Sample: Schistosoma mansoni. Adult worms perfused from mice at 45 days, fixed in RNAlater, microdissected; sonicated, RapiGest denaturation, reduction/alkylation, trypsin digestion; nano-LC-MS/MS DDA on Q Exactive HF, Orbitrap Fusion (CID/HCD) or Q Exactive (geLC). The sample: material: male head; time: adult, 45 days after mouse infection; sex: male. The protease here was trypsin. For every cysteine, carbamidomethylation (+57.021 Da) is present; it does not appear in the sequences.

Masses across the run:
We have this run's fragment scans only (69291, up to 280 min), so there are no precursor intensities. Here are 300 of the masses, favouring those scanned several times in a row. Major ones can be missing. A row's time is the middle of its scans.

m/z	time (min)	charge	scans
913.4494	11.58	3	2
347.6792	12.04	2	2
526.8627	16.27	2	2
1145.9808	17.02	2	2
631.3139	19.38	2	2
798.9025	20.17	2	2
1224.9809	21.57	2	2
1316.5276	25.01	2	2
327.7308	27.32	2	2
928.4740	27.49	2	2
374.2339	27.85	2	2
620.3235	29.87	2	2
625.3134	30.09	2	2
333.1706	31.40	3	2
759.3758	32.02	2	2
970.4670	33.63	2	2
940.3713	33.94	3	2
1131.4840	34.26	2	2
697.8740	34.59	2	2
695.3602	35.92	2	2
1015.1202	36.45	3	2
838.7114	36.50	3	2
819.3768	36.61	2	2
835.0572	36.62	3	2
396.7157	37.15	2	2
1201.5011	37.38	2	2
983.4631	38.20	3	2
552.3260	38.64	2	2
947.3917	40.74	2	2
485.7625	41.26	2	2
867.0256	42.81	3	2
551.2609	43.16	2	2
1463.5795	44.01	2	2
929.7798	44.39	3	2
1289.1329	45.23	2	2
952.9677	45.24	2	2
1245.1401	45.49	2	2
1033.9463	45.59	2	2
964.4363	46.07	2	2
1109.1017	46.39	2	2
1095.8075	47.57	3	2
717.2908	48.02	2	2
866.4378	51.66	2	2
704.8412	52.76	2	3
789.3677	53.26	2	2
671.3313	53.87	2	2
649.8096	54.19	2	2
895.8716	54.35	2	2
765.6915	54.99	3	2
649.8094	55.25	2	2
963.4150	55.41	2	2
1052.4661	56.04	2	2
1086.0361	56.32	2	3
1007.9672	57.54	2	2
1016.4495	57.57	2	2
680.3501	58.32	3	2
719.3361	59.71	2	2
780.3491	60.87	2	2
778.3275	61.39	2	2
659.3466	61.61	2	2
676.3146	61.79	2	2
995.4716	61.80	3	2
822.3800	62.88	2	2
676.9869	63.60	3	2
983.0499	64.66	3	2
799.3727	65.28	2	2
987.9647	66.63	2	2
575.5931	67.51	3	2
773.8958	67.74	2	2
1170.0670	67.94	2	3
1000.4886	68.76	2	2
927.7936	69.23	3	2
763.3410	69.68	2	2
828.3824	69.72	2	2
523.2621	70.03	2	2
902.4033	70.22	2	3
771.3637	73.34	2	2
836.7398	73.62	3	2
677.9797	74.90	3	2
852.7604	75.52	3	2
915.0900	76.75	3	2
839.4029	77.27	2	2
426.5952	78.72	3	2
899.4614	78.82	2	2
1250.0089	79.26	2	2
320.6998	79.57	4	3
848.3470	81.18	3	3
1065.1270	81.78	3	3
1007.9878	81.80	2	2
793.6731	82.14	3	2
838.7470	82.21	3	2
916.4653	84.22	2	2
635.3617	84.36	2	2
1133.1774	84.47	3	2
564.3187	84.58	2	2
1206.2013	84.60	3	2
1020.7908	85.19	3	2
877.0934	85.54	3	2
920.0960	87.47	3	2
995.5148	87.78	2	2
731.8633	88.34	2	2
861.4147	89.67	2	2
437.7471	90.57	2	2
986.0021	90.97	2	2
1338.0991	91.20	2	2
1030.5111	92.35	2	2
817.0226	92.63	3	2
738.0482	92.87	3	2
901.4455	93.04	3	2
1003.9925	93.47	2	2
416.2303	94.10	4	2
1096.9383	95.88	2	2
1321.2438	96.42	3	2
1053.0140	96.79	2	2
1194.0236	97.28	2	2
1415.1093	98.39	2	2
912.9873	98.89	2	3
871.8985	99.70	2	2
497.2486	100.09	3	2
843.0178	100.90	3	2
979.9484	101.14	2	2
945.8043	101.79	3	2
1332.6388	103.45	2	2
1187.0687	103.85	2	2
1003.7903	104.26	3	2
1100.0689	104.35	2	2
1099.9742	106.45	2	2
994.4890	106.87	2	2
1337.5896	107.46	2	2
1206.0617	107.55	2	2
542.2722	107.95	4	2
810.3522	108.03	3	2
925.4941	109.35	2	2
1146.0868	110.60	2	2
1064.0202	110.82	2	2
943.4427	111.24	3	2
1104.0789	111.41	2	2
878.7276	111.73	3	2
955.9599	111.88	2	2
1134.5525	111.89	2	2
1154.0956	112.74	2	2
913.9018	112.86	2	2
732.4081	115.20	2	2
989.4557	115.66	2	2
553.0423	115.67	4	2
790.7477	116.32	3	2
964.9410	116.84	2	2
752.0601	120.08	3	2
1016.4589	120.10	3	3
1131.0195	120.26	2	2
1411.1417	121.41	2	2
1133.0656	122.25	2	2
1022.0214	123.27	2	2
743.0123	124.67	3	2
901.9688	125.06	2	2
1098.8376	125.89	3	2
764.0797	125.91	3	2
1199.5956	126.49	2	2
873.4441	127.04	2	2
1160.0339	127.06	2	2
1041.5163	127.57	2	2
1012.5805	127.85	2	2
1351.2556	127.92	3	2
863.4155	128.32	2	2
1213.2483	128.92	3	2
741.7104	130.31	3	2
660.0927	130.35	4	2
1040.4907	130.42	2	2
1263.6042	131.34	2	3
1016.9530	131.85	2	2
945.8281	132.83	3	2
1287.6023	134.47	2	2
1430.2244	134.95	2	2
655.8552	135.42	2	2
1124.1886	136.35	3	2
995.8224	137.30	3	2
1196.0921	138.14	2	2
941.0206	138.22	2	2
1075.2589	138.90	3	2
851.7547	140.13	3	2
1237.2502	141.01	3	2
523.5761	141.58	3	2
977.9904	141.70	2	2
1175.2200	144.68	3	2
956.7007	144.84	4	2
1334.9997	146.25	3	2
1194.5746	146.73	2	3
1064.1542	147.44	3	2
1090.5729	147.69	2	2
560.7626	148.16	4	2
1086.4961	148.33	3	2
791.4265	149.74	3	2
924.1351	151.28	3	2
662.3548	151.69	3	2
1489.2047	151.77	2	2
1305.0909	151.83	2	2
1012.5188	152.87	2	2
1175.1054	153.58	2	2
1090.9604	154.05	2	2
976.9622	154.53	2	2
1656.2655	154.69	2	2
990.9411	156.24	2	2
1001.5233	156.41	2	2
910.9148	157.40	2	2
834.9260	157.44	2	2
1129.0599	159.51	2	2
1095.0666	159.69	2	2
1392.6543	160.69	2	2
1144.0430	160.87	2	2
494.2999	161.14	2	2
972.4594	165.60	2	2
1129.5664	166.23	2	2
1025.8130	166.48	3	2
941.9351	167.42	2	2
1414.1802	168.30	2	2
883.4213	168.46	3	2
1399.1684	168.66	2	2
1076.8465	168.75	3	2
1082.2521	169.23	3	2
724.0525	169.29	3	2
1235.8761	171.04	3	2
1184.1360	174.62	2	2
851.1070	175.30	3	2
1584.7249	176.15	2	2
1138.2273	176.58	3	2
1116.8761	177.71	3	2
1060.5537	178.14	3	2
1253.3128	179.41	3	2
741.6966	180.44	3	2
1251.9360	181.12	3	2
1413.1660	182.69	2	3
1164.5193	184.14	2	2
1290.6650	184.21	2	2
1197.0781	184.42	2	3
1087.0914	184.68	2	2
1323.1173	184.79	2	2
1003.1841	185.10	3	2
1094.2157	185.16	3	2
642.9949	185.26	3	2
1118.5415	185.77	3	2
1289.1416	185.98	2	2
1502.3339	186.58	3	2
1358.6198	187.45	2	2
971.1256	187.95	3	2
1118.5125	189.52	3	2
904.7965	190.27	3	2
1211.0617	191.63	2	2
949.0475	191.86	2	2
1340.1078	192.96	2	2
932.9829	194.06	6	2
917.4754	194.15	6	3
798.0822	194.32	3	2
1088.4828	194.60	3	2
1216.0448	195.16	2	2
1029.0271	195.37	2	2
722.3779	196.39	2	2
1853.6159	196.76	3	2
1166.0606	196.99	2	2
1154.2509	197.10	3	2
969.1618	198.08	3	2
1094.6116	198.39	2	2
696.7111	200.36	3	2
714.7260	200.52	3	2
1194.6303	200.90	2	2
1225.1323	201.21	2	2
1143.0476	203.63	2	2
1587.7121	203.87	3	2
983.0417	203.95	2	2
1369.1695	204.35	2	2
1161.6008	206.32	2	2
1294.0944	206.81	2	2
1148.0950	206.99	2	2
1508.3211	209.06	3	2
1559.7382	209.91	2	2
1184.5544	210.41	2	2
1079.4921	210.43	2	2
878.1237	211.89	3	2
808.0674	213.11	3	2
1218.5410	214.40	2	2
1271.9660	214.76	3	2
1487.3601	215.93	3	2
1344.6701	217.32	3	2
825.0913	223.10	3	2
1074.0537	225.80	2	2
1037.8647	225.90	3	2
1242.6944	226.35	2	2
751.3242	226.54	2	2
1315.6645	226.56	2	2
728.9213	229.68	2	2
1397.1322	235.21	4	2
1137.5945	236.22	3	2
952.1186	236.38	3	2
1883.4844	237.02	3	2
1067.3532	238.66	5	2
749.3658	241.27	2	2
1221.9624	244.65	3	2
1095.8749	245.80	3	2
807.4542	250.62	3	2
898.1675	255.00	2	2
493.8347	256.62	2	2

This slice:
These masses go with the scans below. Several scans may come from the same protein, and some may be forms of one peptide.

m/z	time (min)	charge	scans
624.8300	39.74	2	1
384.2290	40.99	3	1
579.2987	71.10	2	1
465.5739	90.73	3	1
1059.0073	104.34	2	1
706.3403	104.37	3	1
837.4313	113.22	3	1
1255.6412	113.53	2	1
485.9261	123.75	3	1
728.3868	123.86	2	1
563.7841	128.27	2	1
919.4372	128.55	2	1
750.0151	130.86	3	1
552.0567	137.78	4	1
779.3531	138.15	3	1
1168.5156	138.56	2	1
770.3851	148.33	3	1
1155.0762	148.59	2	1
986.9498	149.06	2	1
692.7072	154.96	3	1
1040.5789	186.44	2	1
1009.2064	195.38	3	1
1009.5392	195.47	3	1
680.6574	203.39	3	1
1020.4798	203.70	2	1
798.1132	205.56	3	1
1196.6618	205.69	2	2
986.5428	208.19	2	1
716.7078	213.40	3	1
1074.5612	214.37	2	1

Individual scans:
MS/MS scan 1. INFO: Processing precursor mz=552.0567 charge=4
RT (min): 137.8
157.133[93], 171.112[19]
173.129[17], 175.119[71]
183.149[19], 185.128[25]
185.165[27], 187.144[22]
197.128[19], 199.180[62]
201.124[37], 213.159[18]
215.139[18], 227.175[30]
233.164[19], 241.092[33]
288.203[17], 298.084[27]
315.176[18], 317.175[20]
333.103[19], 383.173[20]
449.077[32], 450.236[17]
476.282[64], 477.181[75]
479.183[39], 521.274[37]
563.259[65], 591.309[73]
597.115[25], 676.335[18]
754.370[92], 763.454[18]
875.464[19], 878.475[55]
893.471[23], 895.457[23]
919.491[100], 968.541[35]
Assignment: KKQELINNLQQIYDTISR as its M+1 isotope - probable
Protein: Eh domain containing/past-1-related (A0A3Q0KCZ7)
Explained peaks: 175.119 (y1); 476.282 (y4); 591.309 (y5); 754.370 (y6)

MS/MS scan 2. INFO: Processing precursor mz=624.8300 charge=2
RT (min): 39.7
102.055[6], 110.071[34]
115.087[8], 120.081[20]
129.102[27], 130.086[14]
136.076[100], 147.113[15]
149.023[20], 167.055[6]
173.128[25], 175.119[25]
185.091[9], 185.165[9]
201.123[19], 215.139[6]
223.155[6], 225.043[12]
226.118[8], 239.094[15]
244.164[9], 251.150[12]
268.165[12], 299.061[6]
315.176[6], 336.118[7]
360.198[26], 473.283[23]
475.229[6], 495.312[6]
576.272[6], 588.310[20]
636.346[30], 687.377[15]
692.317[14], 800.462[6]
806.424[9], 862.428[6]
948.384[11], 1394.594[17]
Assignment: LHHISPGDFPK as its M+1 isotope - possible
Protein: Eh domain containing/past-1-related (A0A3Q0KCZ7), if the peptide is right
Explained peaks: 110.071 (imm. H); 120.081 (imm. F); 129.102 (y1-H2O); 130.086 (y1-NH3); 147.113 (y1); 223.155 (a2); 244.164 (y2); 251.150 (b2)

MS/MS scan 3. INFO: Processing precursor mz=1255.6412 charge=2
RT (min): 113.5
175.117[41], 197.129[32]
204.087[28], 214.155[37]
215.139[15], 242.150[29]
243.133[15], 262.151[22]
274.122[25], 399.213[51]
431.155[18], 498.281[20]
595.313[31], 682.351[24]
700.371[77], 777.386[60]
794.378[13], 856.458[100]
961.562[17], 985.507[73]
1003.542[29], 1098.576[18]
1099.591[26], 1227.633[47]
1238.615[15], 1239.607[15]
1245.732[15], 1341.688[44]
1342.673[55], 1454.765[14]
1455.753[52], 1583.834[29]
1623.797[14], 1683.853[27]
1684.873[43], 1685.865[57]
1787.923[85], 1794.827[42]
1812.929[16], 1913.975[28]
Assignment: QIIENTQTQLNEIEGVTTVHSR - confident
Protein: 26S proteasome non-ATPase regulatory subunit 13 (C4QP66)
Explained peaks: 175.117 (y1); 214.155 (a2); 215.139 (int. IE-CO); 242.150 (b2); 243.133 (int. IE); 262.151 (y2); 399.213 (y3); 498.281 (y4); 682.351 (b6-NH3); 700.371 (y6); 856.458 (y8); 985.507 (y9); 1098.576 (y10); 1227.633 (y11); 1341.688 (y12); 1454.765 (y13); 1683.853 (y15)

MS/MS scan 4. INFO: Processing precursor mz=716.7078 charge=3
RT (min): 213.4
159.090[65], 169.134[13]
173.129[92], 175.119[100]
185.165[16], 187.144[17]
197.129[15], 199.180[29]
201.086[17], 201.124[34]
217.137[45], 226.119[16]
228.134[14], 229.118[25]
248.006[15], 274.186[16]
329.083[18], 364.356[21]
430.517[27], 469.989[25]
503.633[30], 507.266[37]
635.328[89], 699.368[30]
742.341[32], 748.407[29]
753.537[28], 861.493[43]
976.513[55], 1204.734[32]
Assignment: SLQGSSEAWLIDLLQAFNR - probable
Protein: 26S proteasome non-ATPase regulatory subunit 13 (C4QP66)
Explained peaks: 159.090 (imm. W); 173.129 (a2); 175.119 (y1); 201.086 (int. EA); 201.124 (b2); 229.118 (int. ID); 507.266 (y4); 635.328 (y5); 742.341 (b8-H2O); 748.407 (y6); 861.493 (y7); 976.513 (y8)

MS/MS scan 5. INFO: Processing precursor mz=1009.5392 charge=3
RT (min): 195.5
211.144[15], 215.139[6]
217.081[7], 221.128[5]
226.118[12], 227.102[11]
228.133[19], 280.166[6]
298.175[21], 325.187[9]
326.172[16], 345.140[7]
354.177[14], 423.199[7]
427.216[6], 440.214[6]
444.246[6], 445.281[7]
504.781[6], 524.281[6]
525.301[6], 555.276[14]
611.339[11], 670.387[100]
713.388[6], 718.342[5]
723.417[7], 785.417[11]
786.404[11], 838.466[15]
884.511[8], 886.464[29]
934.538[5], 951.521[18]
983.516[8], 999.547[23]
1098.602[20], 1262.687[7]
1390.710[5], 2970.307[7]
Assignment: INPLSLAELCVPISEQYVITDPQQGIK as its M+1 isotope - probable; else INPLSLAELCVPISEQ[Deamidated]YVITDPQQGIK - unlikely
Either deamidation, or the instrument picked a heavier isotope.
Protein: 26S proteasome non-ATPase regulatory subunit 13 (C4QP66)
Explained peaks (top candidate): 211.144 (int. PL); 215.139 (int. IT); 217.081 (int. SE); 226.118 (int. PQ); 228.133 (b2); 280.166 (int. PLS-H2O); 298.175 (int. PLS); 325.187 (b3); 345.140 (int. SEQ); 354.177 (int. PQQ); 427.216 (int. PISE); 445.281 (y4); 524.281 (int. PQQGI); 525.301 (b5); 555.276 (int. PISEQ); 611.339 (int. PLSLAE); 670.387 (y6); 718.342 (int. PISEQY); 785.417 (y7); 838.466 (b8); 886.464 (y8); 999.547 (y9); 1098.602 (y10); 1390.710 (y25-H2O^2)

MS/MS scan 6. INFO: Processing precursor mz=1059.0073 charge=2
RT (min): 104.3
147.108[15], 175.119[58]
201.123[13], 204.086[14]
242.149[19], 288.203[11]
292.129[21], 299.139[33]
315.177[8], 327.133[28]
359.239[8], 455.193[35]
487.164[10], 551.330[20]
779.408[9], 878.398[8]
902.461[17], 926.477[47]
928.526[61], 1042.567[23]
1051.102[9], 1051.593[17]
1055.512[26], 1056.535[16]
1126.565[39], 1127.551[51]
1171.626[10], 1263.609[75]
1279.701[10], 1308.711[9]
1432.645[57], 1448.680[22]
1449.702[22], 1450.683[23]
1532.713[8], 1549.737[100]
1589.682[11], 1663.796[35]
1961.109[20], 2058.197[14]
Assignment: YYQITGQHAEFYQEALR - confident
Protein: 26S proteasome non-ATPase regulatory subunit 13 (C4QP66)
Explained peaks: 175.119 (y1); 242.149 (int. QI); 288.203 (y2); 292.129 (int. YQ); 299.139 (a2); 327.133 (b2); 359.239 (y3); 455.193 (b3); 779.408 (y6); 926.477 (y7); 1055.512 (y8); 1126.565 (y9); 1263.609 (y10); 1448.680 (y12); 1532.713 (y13-NH3); 1549.737 (y13)

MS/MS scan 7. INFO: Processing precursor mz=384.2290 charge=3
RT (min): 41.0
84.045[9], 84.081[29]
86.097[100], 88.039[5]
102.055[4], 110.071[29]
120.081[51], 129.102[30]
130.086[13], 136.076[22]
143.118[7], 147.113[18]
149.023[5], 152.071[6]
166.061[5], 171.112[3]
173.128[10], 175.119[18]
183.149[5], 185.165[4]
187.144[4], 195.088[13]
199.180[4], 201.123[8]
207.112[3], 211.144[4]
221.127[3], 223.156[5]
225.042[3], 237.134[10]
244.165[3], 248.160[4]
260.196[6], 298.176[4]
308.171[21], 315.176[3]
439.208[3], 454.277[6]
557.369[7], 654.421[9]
Assignment: VHAYLIGHLK - confident
Protein: Eh domain containing/past-1-related (A0A3Q0KCZ7)
Explained peaks: 84.081 (imm. K-NH3); 86.097 (imm. L/I); 110.071 (imm. H); 129.102 (y1-H2O); 130.086 (y1-NH3); 136.076 (imm. Y); 143.118 (int. IG-CO); 147.113 (y1); 171.112 (int. IG); 195.088 (int. GH); 237.134 (b2); 260.196 (y2); 308.171 (b3); 454.277 (y4)

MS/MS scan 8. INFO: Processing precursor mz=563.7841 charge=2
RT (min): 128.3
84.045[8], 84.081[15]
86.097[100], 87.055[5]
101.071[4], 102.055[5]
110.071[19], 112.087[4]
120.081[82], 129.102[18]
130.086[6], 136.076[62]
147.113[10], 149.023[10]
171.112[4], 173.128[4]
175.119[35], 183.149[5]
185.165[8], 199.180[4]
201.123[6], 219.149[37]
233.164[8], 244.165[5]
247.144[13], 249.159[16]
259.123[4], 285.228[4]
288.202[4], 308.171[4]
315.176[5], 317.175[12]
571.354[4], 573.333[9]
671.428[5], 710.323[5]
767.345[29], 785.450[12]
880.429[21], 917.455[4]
Assignment: VFIGSFWDR - confident
Protein: Eh domain containing/past-1-related (A0A3Q0KCZ7)
Explained peaks: 86.097 (imm. L/I); 112.087 (imm. R-NH3); 120.081 (imm. F); 171.112 (int. IG); 175.119 (y1); 219.149 (a2); 247.144 (b2); 710.323 (y5); 767.345 (y6); 880.429 (y7)

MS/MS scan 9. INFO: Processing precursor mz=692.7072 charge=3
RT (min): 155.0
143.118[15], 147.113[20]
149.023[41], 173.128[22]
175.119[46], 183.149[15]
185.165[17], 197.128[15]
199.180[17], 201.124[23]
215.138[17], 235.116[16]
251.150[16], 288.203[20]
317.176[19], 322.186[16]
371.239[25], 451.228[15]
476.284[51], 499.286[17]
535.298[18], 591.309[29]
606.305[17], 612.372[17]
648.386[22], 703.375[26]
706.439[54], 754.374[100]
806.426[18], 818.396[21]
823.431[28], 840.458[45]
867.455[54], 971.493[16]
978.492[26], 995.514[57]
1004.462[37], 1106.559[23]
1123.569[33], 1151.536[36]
Assignment: KQELINNLQQIYDTISR - confident
Protein: Eh domain containing/past-1-related (A0A3Q0KCZ7)
Explained peaks: 173.128 (int. IS-CO); 175.119 (y1); 197.128 (int. TI-H2O); 201.124 (int. IS); 215.138 (int. TI); 476.284 (y4); 499.286 (b4); 591.309 (y5); 612.372 (b5); 754.374 (y6); 823.431 (b7-NH3); 840.458 (b7); 867.455 (y7); 978.492 (y8-NH3); 995.514 (y8); 1106.559 (y9-NH3); 1123.569 (y9)

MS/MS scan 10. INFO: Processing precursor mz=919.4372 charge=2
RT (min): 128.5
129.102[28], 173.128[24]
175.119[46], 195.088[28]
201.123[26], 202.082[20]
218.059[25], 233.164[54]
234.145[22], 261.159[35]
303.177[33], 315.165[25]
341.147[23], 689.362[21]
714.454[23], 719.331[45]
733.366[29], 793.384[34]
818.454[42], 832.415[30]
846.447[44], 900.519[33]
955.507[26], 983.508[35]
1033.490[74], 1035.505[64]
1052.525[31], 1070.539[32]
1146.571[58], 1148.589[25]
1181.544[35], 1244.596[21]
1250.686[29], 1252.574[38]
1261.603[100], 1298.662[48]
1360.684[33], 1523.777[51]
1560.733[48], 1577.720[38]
Assignment: FLGCVDLNSLSAEEQR - confident
Protein: 26S proteasome non-ATPase regulatory subunit 13 (C4QP66)
Explained peaks: 175.119 (y1); 233.164 (a2); 261.159 (b2); 303.177 (y2); 315.165 (int. LNS); 719.331 (y6); 832.415 (y7); 1033.490 (y9); 1146.571 (y10); 1261.603 (y11); 1577.720 (y14)

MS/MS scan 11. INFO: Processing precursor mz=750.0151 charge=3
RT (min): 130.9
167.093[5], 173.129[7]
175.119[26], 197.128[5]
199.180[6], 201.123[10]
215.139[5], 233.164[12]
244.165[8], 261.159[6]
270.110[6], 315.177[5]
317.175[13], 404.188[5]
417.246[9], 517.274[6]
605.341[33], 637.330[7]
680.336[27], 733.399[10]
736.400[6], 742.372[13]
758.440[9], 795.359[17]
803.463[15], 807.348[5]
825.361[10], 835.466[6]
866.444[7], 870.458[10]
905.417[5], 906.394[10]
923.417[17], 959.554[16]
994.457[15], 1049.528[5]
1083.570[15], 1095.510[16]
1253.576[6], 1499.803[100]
Assignment: M[Oxidation]KFEWSVASATAQDYLNDR - confident
Protein: 26S proteasome non-ATPase regulatory subunit 13 (C4QP66)
Explained peaks: 175.119 (y1); 404.188 (y3); 517.274 (y4); 680.336 (y5); 795.359 (y6); 807.348 (b6-H2O); 825.361 (b6); 905.417 (y7-H2O); 906.394 (y7-NH3); 923.417 (y7); 994.457 (y8); 1095.510 (y9); 1253.576 (y11)

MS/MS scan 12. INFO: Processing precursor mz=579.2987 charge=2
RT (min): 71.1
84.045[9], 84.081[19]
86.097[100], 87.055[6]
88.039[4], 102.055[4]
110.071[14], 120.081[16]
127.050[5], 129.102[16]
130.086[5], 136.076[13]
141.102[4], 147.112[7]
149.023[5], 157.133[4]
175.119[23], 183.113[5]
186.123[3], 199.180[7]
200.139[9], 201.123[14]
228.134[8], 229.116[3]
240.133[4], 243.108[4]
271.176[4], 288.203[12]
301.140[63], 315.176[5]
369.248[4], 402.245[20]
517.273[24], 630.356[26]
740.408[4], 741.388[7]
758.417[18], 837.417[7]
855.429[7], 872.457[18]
Assignment: GDLNQLDNLR - confident
Protein: 26S proteasome non-ATPase regulatory subunit 13 (C4QP66)
Explained peaks: 84.045 (imm. Q-NH3); 86.097 (imm. L/I); 87.055 (imm. N); 88.039 (imm. D); 175.119 (y1); 200.139 (int. LN-CO); 201.123 (int. DL-CO); 228.134 (int. LN); 229.116 (int. DL); 243.108 (int. NQ); 271.176 (y2-NH3); 288.203 (y2); 402.245 (y3); 517.273 (y4); 630.356 (y5); 740.408 (y6-H2O); 741.388 (y6-NH3); 758.417 (y6); 855.429 (y7-NH3); 872.457 (y7)

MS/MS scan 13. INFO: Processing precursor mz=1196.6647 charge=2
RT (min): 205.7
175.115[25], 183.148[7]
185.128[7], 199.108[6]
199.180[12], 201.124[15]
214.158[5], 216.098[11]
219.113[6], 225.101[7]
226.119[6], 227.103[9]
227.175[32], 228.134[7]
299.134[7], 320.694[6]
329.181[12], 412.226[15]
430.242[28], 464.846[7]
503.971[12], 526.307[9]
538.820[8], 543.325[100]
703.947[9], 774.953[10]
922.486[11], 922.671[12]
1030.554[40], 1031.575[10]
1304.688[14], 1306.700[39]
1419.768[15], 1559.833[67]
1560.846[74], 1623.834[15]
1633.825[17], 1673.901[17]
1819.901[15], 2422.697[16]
Assignment: ILLNTTIGM[Oxidation]IYLTALSDLPSAR - probable
Protein: 26S proteasome non-ATPase regulatory subunit 13 (C4QP66)
Explained peaks: 185.128 (int. AL); 199.180 (a2); 201.124 (int. LS); 216.098 (int. NT); 227.175 (b2); 228.134 (int. LN); 329.181 (int. LNT); 412.226 (y4-H2O); 430.242 (y4); 543.325 (y5); 1030.554 (y10); 1306.700 (y12); 1559.833 (y15-CH4SO); 1560.846 (y15-CH4SO 13C); 1623.834 (y15)

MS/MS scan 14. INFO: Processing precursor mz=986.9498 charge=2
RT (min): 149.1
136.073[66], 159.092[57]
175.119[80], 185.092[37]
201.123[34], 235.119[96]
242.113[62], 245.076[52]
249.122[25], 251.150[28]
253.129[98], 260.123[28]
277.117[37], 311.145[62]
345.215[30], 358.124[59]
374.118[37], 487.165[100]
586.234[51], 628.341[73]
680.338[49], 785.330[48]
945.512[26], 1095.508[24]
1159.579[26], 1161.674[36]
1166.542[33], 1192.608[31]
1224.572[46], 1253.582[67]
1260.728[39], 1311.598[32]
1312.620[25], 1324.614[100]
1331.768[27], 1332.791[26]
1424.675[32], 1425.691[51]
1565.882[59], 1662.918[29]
Against scan 11, the neutral mass is about 275.14 Da lighter. The peaks in common include that scan's y1, y5, y9 and y11.
Assignment: FEWSVASATAQDYLNDR - probable
Protein: 26S proteasome non-ATPase regulatory subunit 13 (C4QP66)
Explained peaks: 136.073 (imm. Y); 159.092 (imm. W); 175.119 (y1); 242.113 (int. SAT-H2O); 249.122 (a2); 260.123 (int. SAT); 277.117 (b2); 680.338 (y5); 1095.508 (y9); 1166.542 (y10); 1253.582 (y11); 1324.614 (y12)

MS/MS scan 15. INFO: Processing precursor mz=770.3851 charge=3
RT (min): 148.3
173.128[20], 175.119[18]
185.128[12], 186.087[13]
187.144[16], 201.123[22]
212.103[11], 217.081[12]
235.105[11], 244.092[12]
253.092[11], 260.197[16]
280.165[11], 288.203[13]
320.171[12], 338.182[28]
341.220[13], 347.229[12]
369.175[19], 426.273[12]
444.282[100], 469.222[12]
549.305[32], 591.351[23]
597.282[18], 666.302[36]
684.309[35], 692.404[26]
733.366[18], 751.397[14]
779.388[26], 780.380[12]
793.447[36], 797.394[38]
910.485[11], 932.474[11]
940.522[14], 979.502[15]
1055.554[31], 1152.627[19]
Assignment: LSHMQSILSEQDFTTFPSLK - confident
Protein: Eh domain containing/past-1-related (A0A3Q0KCZ7)
Explained peaks: 173.128 (a2); 201.123 (b2); 217.081 (int. SE); 244.092 (int. QD); 260.197 (y2); 320.171 (b3-H2O); 338.182 (b3); 347.229 (y3); 426.273 (y4-H2O); 444.282 (y4); 469.222 (b4); 591.351 (y5); 597.282 (b5); 666.302 (b6-H2O); 684.309 (b6); 692.404 (y6); 779.388 (b7-H2O); 780.380 (b7-NH3); 793.447 (y7); 797.394 (b7); 910.485 (b8); 940.522 (y8); 979.502 (b9-H2O); 1055.554 (y9)

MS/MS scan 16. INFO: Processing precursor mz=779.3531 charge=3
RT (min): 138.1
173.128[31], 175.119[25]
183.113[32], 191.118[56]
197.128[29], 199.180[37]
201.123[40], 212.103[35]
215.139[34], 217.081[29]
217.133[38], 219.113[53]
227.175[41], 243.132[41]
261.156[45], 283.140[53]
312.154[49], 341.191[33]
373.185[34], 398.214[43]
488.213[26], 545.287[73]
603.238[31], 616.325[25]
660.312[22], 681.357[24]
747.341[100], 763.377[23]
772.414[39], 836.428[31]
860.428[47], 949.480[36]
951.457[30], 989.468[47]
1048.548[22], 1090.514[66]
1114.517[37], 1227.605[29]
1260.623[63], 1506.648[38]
Assignment: ISEAGPFQDDWTEISDFHNK - confident
Protein: 26S proteasome non-ATPase regulatory subunit 13 (C4QP66)
Explained peaks: 173.128 (a2); 183.113 (b2-H2O); 201.123 (b2); 261.156 (y2); 312.154 (b3-H2O); 373.185 (int. PFQ); 398.214 (y3); 488.213 (int. PFQD); 545.287 (y4); 603.238 (int. PFQDD); 660.312 (y5); 747.341 (y6); 860.428 (y7); 989.468 (y8); 1090.514 (y9); 1506.648 (y12)
Probably co-isolated: PNAIGIDLGTTYSCVGVFQHGK, charge 3, m/z 778.72; its peaks: 212.103 (b2); 283.140 (b3); 341.191 (y3); 681.357 (b7); 772.414 (y7)

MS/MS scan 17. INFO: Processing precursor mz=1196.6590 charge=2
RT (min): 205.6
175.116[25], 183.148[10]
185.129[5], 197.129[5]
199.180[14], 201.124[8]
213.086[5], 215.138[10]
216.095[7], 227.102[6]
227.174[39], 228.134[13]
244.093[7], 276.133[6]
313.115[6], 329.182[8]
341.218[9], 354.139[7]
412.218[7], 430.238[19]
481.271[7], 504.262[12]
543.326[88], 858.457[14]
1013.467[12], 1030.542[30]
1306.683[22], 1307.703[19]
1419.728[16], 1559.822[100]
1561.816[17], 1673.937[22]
The same precursor as scan 13 and at about the same time. Shared peaks include scan 13's b2, y4, y5, y10 and y12.
Assignment: ILLNTTIGM[Oxidation]IYLTALSDLPSAR - probable
Protein: 26S proteasome non-ATPase regulatory subunit 13 (C4QP66)
Explained peaks: 175.116 (y1); 199.180 (a2); 215.138 (int. TI); 216.095 (int. NT); 227.174 (b2); 228.134 (int. LN); 412.218 (y4-H2O); 430.238 (y4); 543.326 (y5); 858.457 (y8); 1030.542 (y10); 1306.683 (y12); 1559.822 (y15-CH4SO)

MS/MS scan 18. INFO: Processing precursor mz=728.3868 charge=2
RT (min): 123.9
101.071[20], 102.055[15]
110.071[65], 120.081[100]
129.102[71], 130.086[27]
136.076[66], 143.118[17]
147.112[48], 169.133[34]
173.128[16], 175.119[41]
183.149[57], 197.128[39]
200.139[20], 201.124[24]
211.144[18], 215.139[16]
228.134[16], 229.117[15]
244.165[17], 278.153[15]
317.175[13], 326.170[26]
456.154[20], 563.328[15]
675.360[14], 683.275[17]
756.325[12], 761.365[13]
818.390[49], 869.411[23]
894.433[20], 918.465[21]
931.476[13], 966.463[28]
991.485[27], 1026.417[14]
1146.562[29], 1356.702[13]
Assignment: VPIDQVEHFLMK - confident
Protein: 26S proteasome non-ATPase regulatory subunit 13 (C4QP66)
Explained peaks: 101.071 (imm. Q); 102.055 (imm. E); 110.071 (imm. H); 120.081 (imm. F); 129.102 (y1-H2O); 130.086 (y1-NH3); 147.112 (y1); 169.133 (a2); 197.128 (b2); 278.153 (y2); 326.170 (int. PID); 675.360 (y5); 918.465 (b8); 1146.562 (y9); 1356.702 (y11)

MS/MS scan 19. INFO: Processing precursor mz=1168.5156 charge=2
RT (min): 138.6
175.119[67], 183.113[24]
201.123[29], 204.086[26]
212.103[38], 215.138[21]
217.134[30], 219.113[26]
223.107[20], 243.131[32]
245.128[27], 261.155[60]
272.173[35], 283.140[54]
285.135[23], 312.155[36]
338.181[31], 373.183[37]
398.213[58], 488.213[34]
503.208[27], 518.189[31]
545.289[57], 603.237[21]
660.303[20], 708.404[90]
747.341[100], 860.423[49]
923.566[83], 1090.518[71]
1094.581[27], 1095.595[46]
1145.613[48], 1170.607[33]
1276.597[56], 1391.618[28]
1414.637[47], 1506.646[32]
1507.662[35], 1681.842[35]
The same neutral mass as scan 16, at another charge and at about the same time. The peaks in common include scan 16's b2, y2, y3, y5, y6, y7, y9 and y12.
Assignment: ISEAGPFQDDWTEISDFHNK - probable
Protein: 26S proteasome non-ATPase regulatory subunit 13 (C4QP66)
Explained peaks: 183.113 (b2-H2O); 201.123 (b2); 261.155 (y2); 312.155 (b3-H2O); 373.183 (int. PFQ); 398.213 (y3); 488.213 (int. PFQD); 518.189 (int. DDWT); 603.237 (int. PFQDD); 660.303 (y5); 747.341 (y6); 860.423 (y7); 1090.518 (y9); 1276.597 (y10); 1391.618 (y11); 1506.646 (y12)

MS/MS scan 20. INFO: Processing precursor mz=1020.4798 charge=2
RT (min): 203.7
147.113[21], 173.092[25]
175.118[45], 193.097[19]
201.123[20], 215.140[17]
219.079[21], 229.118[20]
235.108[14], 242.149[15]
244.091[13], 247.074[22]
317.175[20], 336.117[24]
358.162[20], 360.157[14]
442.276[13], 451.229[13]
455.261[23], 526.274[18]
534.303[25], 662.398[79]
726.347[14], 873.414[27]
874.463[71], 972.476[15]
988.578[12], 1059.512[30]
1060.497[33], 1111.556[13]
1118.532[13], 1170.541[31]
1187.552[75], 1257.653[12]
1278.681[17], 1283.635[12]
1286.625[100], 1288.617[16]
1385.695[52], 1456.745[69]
Assignment: GYDFTAVVQWFAEHVDR - confident
Protein: Eh domain containing/past-1-related (A0A3Q0KCZ7)
Explained peaks: 173.092 (int. TA); 175.118 (y1); 193.097 (a2); 336.117 (b3); 526.274 (y4); 726.347 (y6); 873.414 (y7); 1059.512 (y8); 1170.541 (y9-NH3); 1187.552 (y9); 1286.625 (y10); 1385.695 (y11); 1456.745 (y12)

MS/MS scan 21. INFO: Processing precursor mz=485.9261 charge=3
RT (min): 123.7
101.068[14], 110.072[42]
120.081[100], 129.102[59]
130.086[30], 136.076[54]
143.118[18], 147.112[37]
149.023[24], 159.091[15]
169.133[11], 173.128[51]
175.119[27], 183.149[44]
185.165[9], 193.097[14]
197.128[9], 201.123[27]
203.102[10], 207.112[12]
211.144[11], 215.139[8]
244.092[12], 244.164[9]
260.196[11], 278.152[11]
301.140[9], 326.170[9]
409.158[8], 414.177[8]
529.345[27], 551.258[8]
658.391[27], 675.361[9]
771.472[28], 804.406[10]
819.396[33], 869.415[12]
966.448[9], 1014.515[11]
The same neutral mass as scan 18, at another charge and at about the same time. Recurring here: that scan's b2, y1, y2 and y5.
Assignment: VPIDQVEHFLMK - probable
Protein: 26S proteasome non-ATPase regulatory subunit 13 (C4QP66)
Explained peaks: 110.072 (imm. H); 120.081 (imm. F); 129.102 (y1-H2O); 130.086 (y1-NH3); 147.112 (y1); 169.133 (a2); 197.128 (b2); 278.152 (y2); 326.170 (int. PID); 414.177 (int. EHF); 675.361 (y5); 804.406 (y6); 1014.515 (y8-NH3)

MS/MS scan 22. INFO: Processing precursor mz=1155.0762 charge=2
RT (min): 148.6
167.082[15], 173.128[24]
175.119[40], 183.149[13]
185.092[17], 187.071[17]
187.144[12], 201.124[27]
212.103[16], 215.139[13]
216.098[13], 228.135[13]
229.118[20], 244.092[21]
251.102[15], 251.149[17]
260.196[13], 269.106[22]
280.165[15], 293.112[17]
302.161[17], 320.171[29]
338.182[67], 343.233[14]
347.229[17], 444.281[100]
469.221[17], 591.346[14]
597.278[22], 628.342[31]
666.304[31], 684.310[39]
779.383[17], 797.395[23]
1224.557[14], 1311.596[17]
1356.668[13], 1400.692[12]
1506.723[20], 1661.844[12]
The same neutral mass as scan 15, in a different charge state and at about the same time. The peaks in common include scan 15's b4, b5, b6, b7, y2, y3, y4 and y5.
Assignment: LSHMQSILSEQDFTTFPSLK - confident
Protein: Eh domain containing/past-1-related (A0A3Q0KCZ7)
Explained peaks: 167.082 (int. PS-H2O); 173.128 (a2); 185.092 (int. PS); 201.124 (b2); 216.098 (int. QS); 244.092 (int. QD); 260.196 (y2); 269.106 (int. HM); 320.171 (b3-H2O); 338.182 (b3); 347.229 (y3); 444.281 (y4); 469.221 (b4); 591.346 (y5); 597.278 (b5); 666.304 (b6-H2O); 684.310 (b6); 779.383 (b7-H2O); 797.395 (b7)

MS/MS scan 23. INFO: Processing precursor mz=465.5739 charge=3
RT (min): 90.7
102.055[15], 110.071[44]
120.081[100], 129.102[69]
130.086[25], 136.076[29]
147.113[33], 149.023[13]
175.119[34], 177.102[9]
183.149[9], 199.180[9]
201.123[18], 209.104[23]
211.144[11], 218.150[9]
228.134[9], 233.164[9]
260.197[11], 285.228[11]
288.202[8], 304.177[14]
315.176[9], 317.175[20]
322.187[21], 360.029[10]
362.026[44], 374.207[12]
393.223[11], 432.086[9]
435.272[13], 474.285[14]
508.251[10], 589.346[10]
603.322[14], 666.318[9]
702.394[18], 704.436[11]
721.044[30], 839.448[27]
Assignment: ESLPEHVEWLR - confident
Protein: Adenylyl cyclase-associated protein (A0A3Q0KRF1)
Explained peaks: 102.055 (a1); 110.071 (imm. H); 175.119 (y1); 288.202 (y2); 474.285 (y3); 603.322 (y4); 702.394 (y5); 839.448 (y6)

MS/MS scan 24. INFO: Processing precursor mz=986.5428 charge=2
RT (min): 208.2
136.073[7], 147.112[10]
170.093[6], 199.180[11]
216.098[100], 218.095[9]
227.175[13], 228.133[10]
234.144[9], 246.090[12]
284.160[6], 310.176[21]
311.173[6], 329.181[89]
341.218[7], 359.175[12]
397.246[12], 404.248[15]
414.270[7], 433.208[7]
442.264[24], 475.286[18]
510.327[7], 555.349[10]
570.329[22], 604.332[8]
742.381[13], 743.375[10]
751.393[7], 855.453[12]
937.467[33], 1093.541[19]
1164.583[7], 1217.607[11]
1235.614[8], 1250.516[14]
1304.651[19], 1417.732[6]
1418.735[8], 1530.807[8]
Assignment: TNLILLSTNFLGDFIYK - confident
Protein: 26S proteasome non-ATPase regulatory subunit 13 (C4QP66)
Explained peaks: 147.112 (y1); 199.180 (int. LI-CO); 216.098 (b2); 227.175 (int. LI); 228.133 (int. NL); 310.176 (y2); 311.173 (b3-H2O); 329.181 (b3); 341.218 (int. NLI); 414.270 (a4); 433.208 (int. FLGD); 442.264 (b4); 555.349 (b5); 570.329 (y4); 742.381 (y6); 855.453 (y7); 1217.607 (y10); 1304.651 (y11); 1417.732 (y12); 1418.735 (y12 13C); 1530.807 (y13)
Probably co-isolated: NMITGTSQADCAM[Oxidation]LIVAAGVGEFEAGISK, charge 3, m/z 986.47; its peaks: 234.144 (y2); 246.090 (b2); 359.175 (b3); 404.248 (y4); 475.286 (y5); 604.332 (y6); 751.393 (y7); 937.467 (y9); 1164.583 (y12); 1250.516 (b12)

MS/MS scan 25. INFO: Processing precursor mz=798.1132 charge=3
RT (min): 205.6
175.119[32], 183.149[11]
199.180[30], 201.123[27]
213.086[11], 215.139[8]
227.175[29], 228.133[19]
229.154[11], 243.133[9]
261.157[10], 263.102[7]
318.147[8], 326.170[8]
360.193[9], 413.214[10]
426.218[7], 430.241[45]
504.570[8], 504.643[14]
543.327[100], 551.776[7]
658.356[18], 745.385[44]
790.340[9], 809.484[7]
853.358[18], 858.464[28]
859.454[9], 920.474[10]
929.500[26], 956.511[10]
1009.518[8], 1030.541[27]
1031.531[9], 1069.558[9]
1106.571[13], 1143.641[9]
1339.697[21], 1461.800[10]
Same neutral mass as scan 13, at another charge and at about the same time. The peaks in common include that scan's b2, y4, y5 and y10.
Assignment: ILLNTTIGM[Oxidation]IYLTALSDLPSAR - probable
Protein: 26S proteasome non-ATPase regulatory subunit 13 (C4QP66)
Explained peaks: 175.119 (y1); 199.180 (a2); 201.123 (int. LS); 215.139 (int. TI); 227.175 (b2); 228.133 (int. LN); 318.147 (int. IGM[Oxidation]); 326.170 (int. DLP); 413.214 (y4-NH3); 430.241 (y4); 543.327 (y5); 658.356 (y6); 745.385 (y7); 809.484 (b8-NH3); 858.464 (y8); 929.500 (y9); 956.511 (b9-NH3); 1030.541 (y10); 1143.641 (y11)

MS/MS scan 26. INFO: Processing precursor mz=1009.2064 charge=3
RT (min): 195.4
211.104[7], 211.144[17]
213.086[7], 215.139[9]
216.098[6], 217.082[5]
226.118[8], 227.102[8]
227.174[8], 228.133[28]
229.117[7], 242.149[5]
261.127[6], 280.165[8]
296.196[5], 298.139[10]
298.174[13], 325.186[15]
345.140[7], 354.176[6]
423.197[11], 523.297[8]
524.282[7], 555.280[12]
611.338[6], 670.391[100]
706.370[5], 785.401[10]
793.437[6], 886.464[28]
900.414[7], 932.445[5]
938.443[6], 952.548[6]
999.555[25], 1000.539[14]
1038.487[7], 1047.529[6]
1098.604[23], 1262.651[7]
Assignment: INPLSLAELCVPISEQYVITDPQQGIK - probable
Protein: 26S proteasome non-ATPase regulatory subunit 13 (C4QP66)
Explained peaks: 211.104 (b2-NH3); 211.144 (int. PL); 213.086 (int. DP); 215.139 (int. IT); 217.082 (int. SE); 226.118 (int. PQ); 228.133 (b2); 280.165 (int. PLS-H2O); 298.174 (int. PLS); 325.186 (b3); 345.140 (int. SEQ); 354.176 (int. PQQ); 524.282 (int. PQQGI); 555.280 (int. PISEQ); 611.338 (int. PLSLAE); 670.391 (y6); 785.401 (y7); 886.464 (y8); 999.555 (y9); 1098.604 (y10)

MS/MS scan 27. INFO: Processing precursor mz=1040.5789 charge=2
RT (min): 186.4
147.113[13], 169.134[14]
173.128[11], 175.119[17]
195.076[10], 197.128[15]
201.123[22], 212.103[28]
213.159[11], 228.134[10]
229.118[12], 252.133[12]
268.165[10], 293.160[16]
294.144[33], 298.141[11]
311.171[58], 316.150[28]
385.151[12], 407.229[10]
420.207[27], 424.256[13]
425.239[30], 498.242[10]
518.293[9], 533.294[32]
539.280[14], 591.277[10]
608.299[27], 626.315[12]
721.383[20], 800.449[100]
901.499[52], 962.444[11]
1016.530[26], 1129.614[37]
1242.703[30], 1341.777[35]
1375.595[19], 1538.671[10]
Assignment: NPVLDSIVIIDTPGILSGEK - confident
Protein: Eh domain containing/past-1-related (A0A3Q0KCZ7)
Explained peaks: 147.113 (y1); 169.134 (int. PV-CO); 173.128 (int. SI-CO); 195.076 (b2-NH3); 197.128 (int. PV); 201.123 (int. SI); 212.103 (b2); 213.159 (int. VL); 229.118 (int. LD); 268.165 (int. PGI); 293.160 (b3-H2O); 294.144 (b3-NH3); 311.171 (b3); 316.150 (y3-NH3); 407.229 (b4-NH3); 420.207 (y4); 424.256 (b4); 425.239 (int. PVLD); 533.294 (y5); 539.280 (b5); 608.299 (b6-H2O); 626.315 (b6); 721.383 (b7-H2O); 800.449 (y8); 901.499 (y9); 1016.530 (y10); 1129.614 (y11); 1242.703 (y12); 1341.777 (y13)

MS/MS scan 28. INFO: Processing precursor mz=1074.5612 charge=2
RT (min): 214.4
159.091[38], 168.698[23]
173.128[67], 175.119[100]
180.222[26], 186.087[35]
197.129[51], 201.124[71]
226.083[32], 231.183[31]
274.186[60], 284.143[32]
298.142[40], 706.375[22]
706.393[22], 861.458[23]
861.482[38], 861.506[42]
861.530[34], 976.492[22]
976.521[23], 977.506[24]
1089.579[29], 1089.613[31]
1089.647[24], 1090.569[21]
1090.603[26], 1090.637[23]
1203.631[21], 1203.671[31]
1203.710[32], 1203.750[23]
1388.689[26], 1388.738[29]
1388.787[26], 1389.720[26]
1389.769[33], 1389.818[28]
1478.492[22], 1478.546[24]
Same neutral mass as scan 4, at another charge. Shared peaks include that scan's b2, y1, y7 and y8.
Assignment: SLQGSSEAWLIDLLQAFNR - probable
Protein: 26S proteasome non-ATPase regulatory subunit 13 (C4QP66)
Explained peaks: 159.091 (imm. W); 173.128 (a2); 175.119 (y1); 201.124 (b2); 861.482 (y7); 976.521 (y8); 1089.613 (y9); 1388.787 (y11)

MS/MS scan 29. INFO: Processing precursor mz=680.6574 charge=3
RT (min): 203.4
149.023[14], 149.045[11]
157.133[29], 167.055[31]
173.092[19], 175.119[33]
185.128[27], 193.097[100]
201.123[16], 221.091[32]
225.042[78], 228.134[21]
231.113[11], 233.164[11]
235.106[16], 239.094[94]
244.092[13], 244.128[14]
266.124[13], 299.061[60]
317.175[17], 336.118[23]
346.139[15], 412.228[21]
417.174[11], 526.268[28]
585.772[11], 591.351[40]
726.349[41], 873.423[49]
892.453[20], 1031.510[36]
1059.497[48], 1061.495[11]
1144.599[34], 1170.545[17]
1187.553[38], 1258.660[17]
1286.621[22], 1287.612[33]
The same neutral mass as scan 20, in a different charge state and at about the same time. Recurring here: that scan's b3, y1, y4, y6, y7, y8, y9 and y10.
Assignment: GYDFTAVVQWFAEHVDR - confident
Protein: Eh domain containing/past-1-related (A0A3Q0KCZ7)
Explained peaks: 175.119 (y1); 193.097 (a2); 221.091 (b2); 336.118 (b3); 526.268 (y4); 585.772 (y9-NH3^2); 726.349 (y6); 873.423 (y7); 1059.497 (y8); 1187.553 (y9); 1286.621 (y10)

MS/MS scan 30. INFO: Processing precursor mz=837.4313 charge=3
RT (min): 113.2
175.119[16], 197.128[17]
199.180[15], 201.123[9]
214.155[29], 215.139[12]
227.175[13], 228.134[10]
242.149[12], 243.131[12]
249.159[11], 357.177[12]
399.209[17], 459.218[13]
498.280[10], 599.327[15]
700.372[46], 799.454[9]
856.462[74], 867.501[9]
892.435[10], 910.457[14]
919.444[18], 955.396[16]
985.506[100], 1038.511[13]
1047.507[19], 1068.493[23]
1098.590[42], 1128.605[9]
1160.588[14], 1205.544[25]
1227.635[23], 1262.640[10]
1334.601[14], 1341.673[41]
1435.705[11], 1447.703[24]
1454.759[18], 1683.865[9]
Same neutral mass as scan 3, at another charge and at about the same time. Shared peaks include that scan's y6, y8, y9, y10, y11, y12, y13 and y15.
Assignment: QIIENTQTQLNEIEGVTTVHSR - confident
Protein: 26S proteasome non-ATPase regulatory subunit 13 (C4QP66)
Explained peaks: 175.119 (y1); 199.180 (int. II-CO); 201.123 (int. VT); 214.155 (a2); 215.139 (int. IE-CO); 227.175 (int. II); 228.134 (int. LN); 242.149 (b2); 243.131 (int. IE); 357.177 (int. IEN); 399.209 (y3); 459.218 (int. TQTQ); 498.280 (y4); 599.327 (y5); 700.372 (y6); 856.462 (y8); 910.457 (b8-H2O); 985.506 (y9); 1038.511 (b9-H2O); 1098.590 (y10); 1227.635 (y11); 1341.673 (y12); 1454.759 (y13); 1683.865 (y15)

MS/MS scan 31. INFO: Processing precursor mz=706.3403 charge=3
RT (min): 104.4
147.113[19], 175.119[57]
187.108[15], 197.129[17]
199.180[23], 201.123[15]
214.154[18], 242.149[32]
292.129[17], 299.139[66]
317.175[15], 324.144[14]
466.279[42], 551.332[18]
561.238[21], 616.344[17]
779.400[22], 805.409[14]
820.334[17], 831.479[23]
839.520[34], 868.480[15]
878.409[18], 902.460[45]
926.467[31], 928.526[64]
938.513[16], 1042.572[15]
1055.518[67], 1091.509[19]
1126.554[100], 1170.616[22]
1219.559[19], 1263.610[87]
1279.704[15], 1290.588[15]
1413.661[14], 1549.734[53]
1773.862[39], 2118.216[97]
The same neutral mass as scan 6, at another charge and at about the same time. Shared peaks include scan 6's y1, y6, y7, y8, y9, y10 and y13.
Assignment: YYQITGQHAEFYQEALR - confident
Protein: 26S proteasome non-ATPase regulatory subunit 13 (C4QP66)
Explained peaks: 175.119 (y1); 214.154 (int. QI-CO); 242.149 (int. QI); 292.129 (int. YQ); 299.139 (a2); 616.344 (y5); 779.400 (y6); 926.467 (y7); 1055.518 (y8); 1126.554 (y9); 1263.610 (y10); 1549.734 (y13); 1773.862 (y15-NH3)

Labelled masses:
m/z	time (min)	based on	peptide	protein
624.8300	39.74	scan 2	LHHISPGDFPK as its M+1 isotope (only a guess)	Eh domain containing/past-1-related (A0A3Q0KCZ7), if the peptide is right
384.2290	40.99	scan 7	VHAYLIGHLK	Eh domain containing/past-1-related (A0A3Q0KCZ7)
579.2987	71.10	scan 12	GDLNQLDNLR	26S proteasome non-ATPase regulatory subunit 13 (C4QP66)
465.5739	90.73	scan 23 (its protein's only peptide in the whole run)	ESLPEHVEWLR	Adenylyl cyclase-associated protein (A0A3Q0KRF1) (rests on one peptide)
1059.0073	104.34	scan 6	YYQITGQHAEFYQEALR	26S proteasome non-ATPase regulatory subunit 13 (C4QP66)
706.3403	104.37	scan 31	YYQITGQHAEFYQEALR	26S proteasome non-ATPase regulatory subunit 13 (C4QP66)
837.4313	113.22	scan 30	QIIENTQTQLNEIEGVTTVHSR	26S proteasome non-ATPase regulatory subunit 13 (C4QP66)
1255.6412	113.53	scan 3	QIIENTQTQLNEIEGVTTVHSR	26S proteasome non-ATPase regulatory subunit 13 (C4QP66)
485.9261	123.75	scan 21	VPIDQVEHFLMK	26S proteasome non-ATPase regulatory subunit 13 (C4QP66)
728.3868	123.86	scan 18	VPIDQVEHFLMK	26S proteasome non-ATPase regulatory subunit 13 (C4QP66)
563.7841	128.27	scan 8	VFIGSFWDR	Eh domain containing/past-1-related (A0A3Q0KCZ7)
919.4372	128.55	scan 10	FLGCVDLNSLSAEEQR	26S proteasome non-ATPase regulatory subunit 13 (C4QP66)
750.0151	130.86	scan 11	M[Oxidation]KFEWSVASATAQDYLNDR	26S proteasome non-ATPase regulatory subunit 13 (C4QP66)
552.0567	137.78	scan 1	KKQELINNLQQIYDTISR as its M+1 isotope	Eh domain containing/past-1-related (A0A3Q0KCZ7)
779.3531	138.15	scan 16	ISEAGPFQDDWTEISDFHNK	26S proteasome non-ATPase regulatory subunit 13 (C4QP66)
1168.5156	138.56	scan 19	ISEAGPFQDDWTEISDFHNK	26S proteasome non-ATPase regulatory subunit 13 (C4QP66)
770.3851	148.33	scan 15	LSHMQSILSEQDFTTFPSLK	Eh domain containing/past-1-related (A0A3Q0KCZ7)
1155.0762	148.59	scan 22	LSHMQSILSEQDFTTFPSLK	Eh domain containing/past-1-related (A0A3Q0KCZ7)
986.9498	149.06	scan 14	FEWSVASATAQDYLNDR	26S proteasome non-ATPase regulatory subunit 13 (C4QP66)
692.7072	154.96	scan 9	KQELINNLQQIYDTISR	Eh domain containing/past-1-related (A0A3Q0KCZ7)
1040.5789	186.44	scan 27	NPVLDSIVIIDTPGILSGEK	Eh domain containing/past-1-related (A0A3Q0KCZ7)
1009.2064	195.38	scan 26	INPLSLAELCVPISEQYVITDPQQGIK	26S proteasome non-ATPase regulatory subunit 13 (C4QP66)
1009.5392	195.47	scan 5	INPLSLAELCVPISEQYVITDPQQGIK as its M+1 isotope	26S proteasome non-ATPase regulatory subunit 13 (C4QP66)
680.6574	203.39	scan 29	GYDFTAVVQWFAEHVDR	Eh domain containing/past-1-related (A0A3Q0KCZ7)
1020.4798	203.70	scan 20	GYDFTAVVQWFAEHVDR	Eh domain containing/past-1-related (A0A3Q0KCZ7)
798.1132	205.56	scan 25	ILLNTTIGM[Oxidation]IYLTALSDLPSAR	26S proteasome non-ATPase regulatory subunit 13 (C4QP66)
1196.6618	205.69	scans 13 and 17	ILLNTTIGM[Oxidation]IYLTALSDLPSAR	26S proteasome non-ATPase regulatory subunit 13 (C4QP66)
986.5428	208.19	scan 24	TNLILLSTNFLGDFIYK	26S proteasome non-ATPase regulatory subunit 13 (C4QP66)
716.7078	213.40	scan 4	SLQGSSEAWLIDLLQAFNR	26S proteasome non-ATPase regulatory subunit 13 (C4QP66)
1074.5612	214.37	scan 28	SLQGSSEAWLIDLLQAFNR	26S proteasome non-ATPase regulatory subunit 13 (C4QP66)

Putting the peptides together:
- Scans 1, 7, 8, 9, 15, 20, 22, 27 and 29: 7 peptides of Eh domain containing/past-1-related (A0A3Q0KCZ7). These scans cover residues 137-156, 162-178, 246-254, 300-309, 321-338 and 350-369 of its 472 residues. Scan 2 may belong here too.
- Scans 3, 4, 5, 6, 10, 11, 12, 13, 14, 16, 17, 18, 19, 21, 24, 25, 26, 28, 30 and 31: 12 peptides of 26S proteasome non-ATPase regulatory subunit 13 (C4QP66). These scans cover residues 1-39, 62-105, 123-166, 174-206, 236-264 and 314-325 of its 388 residues.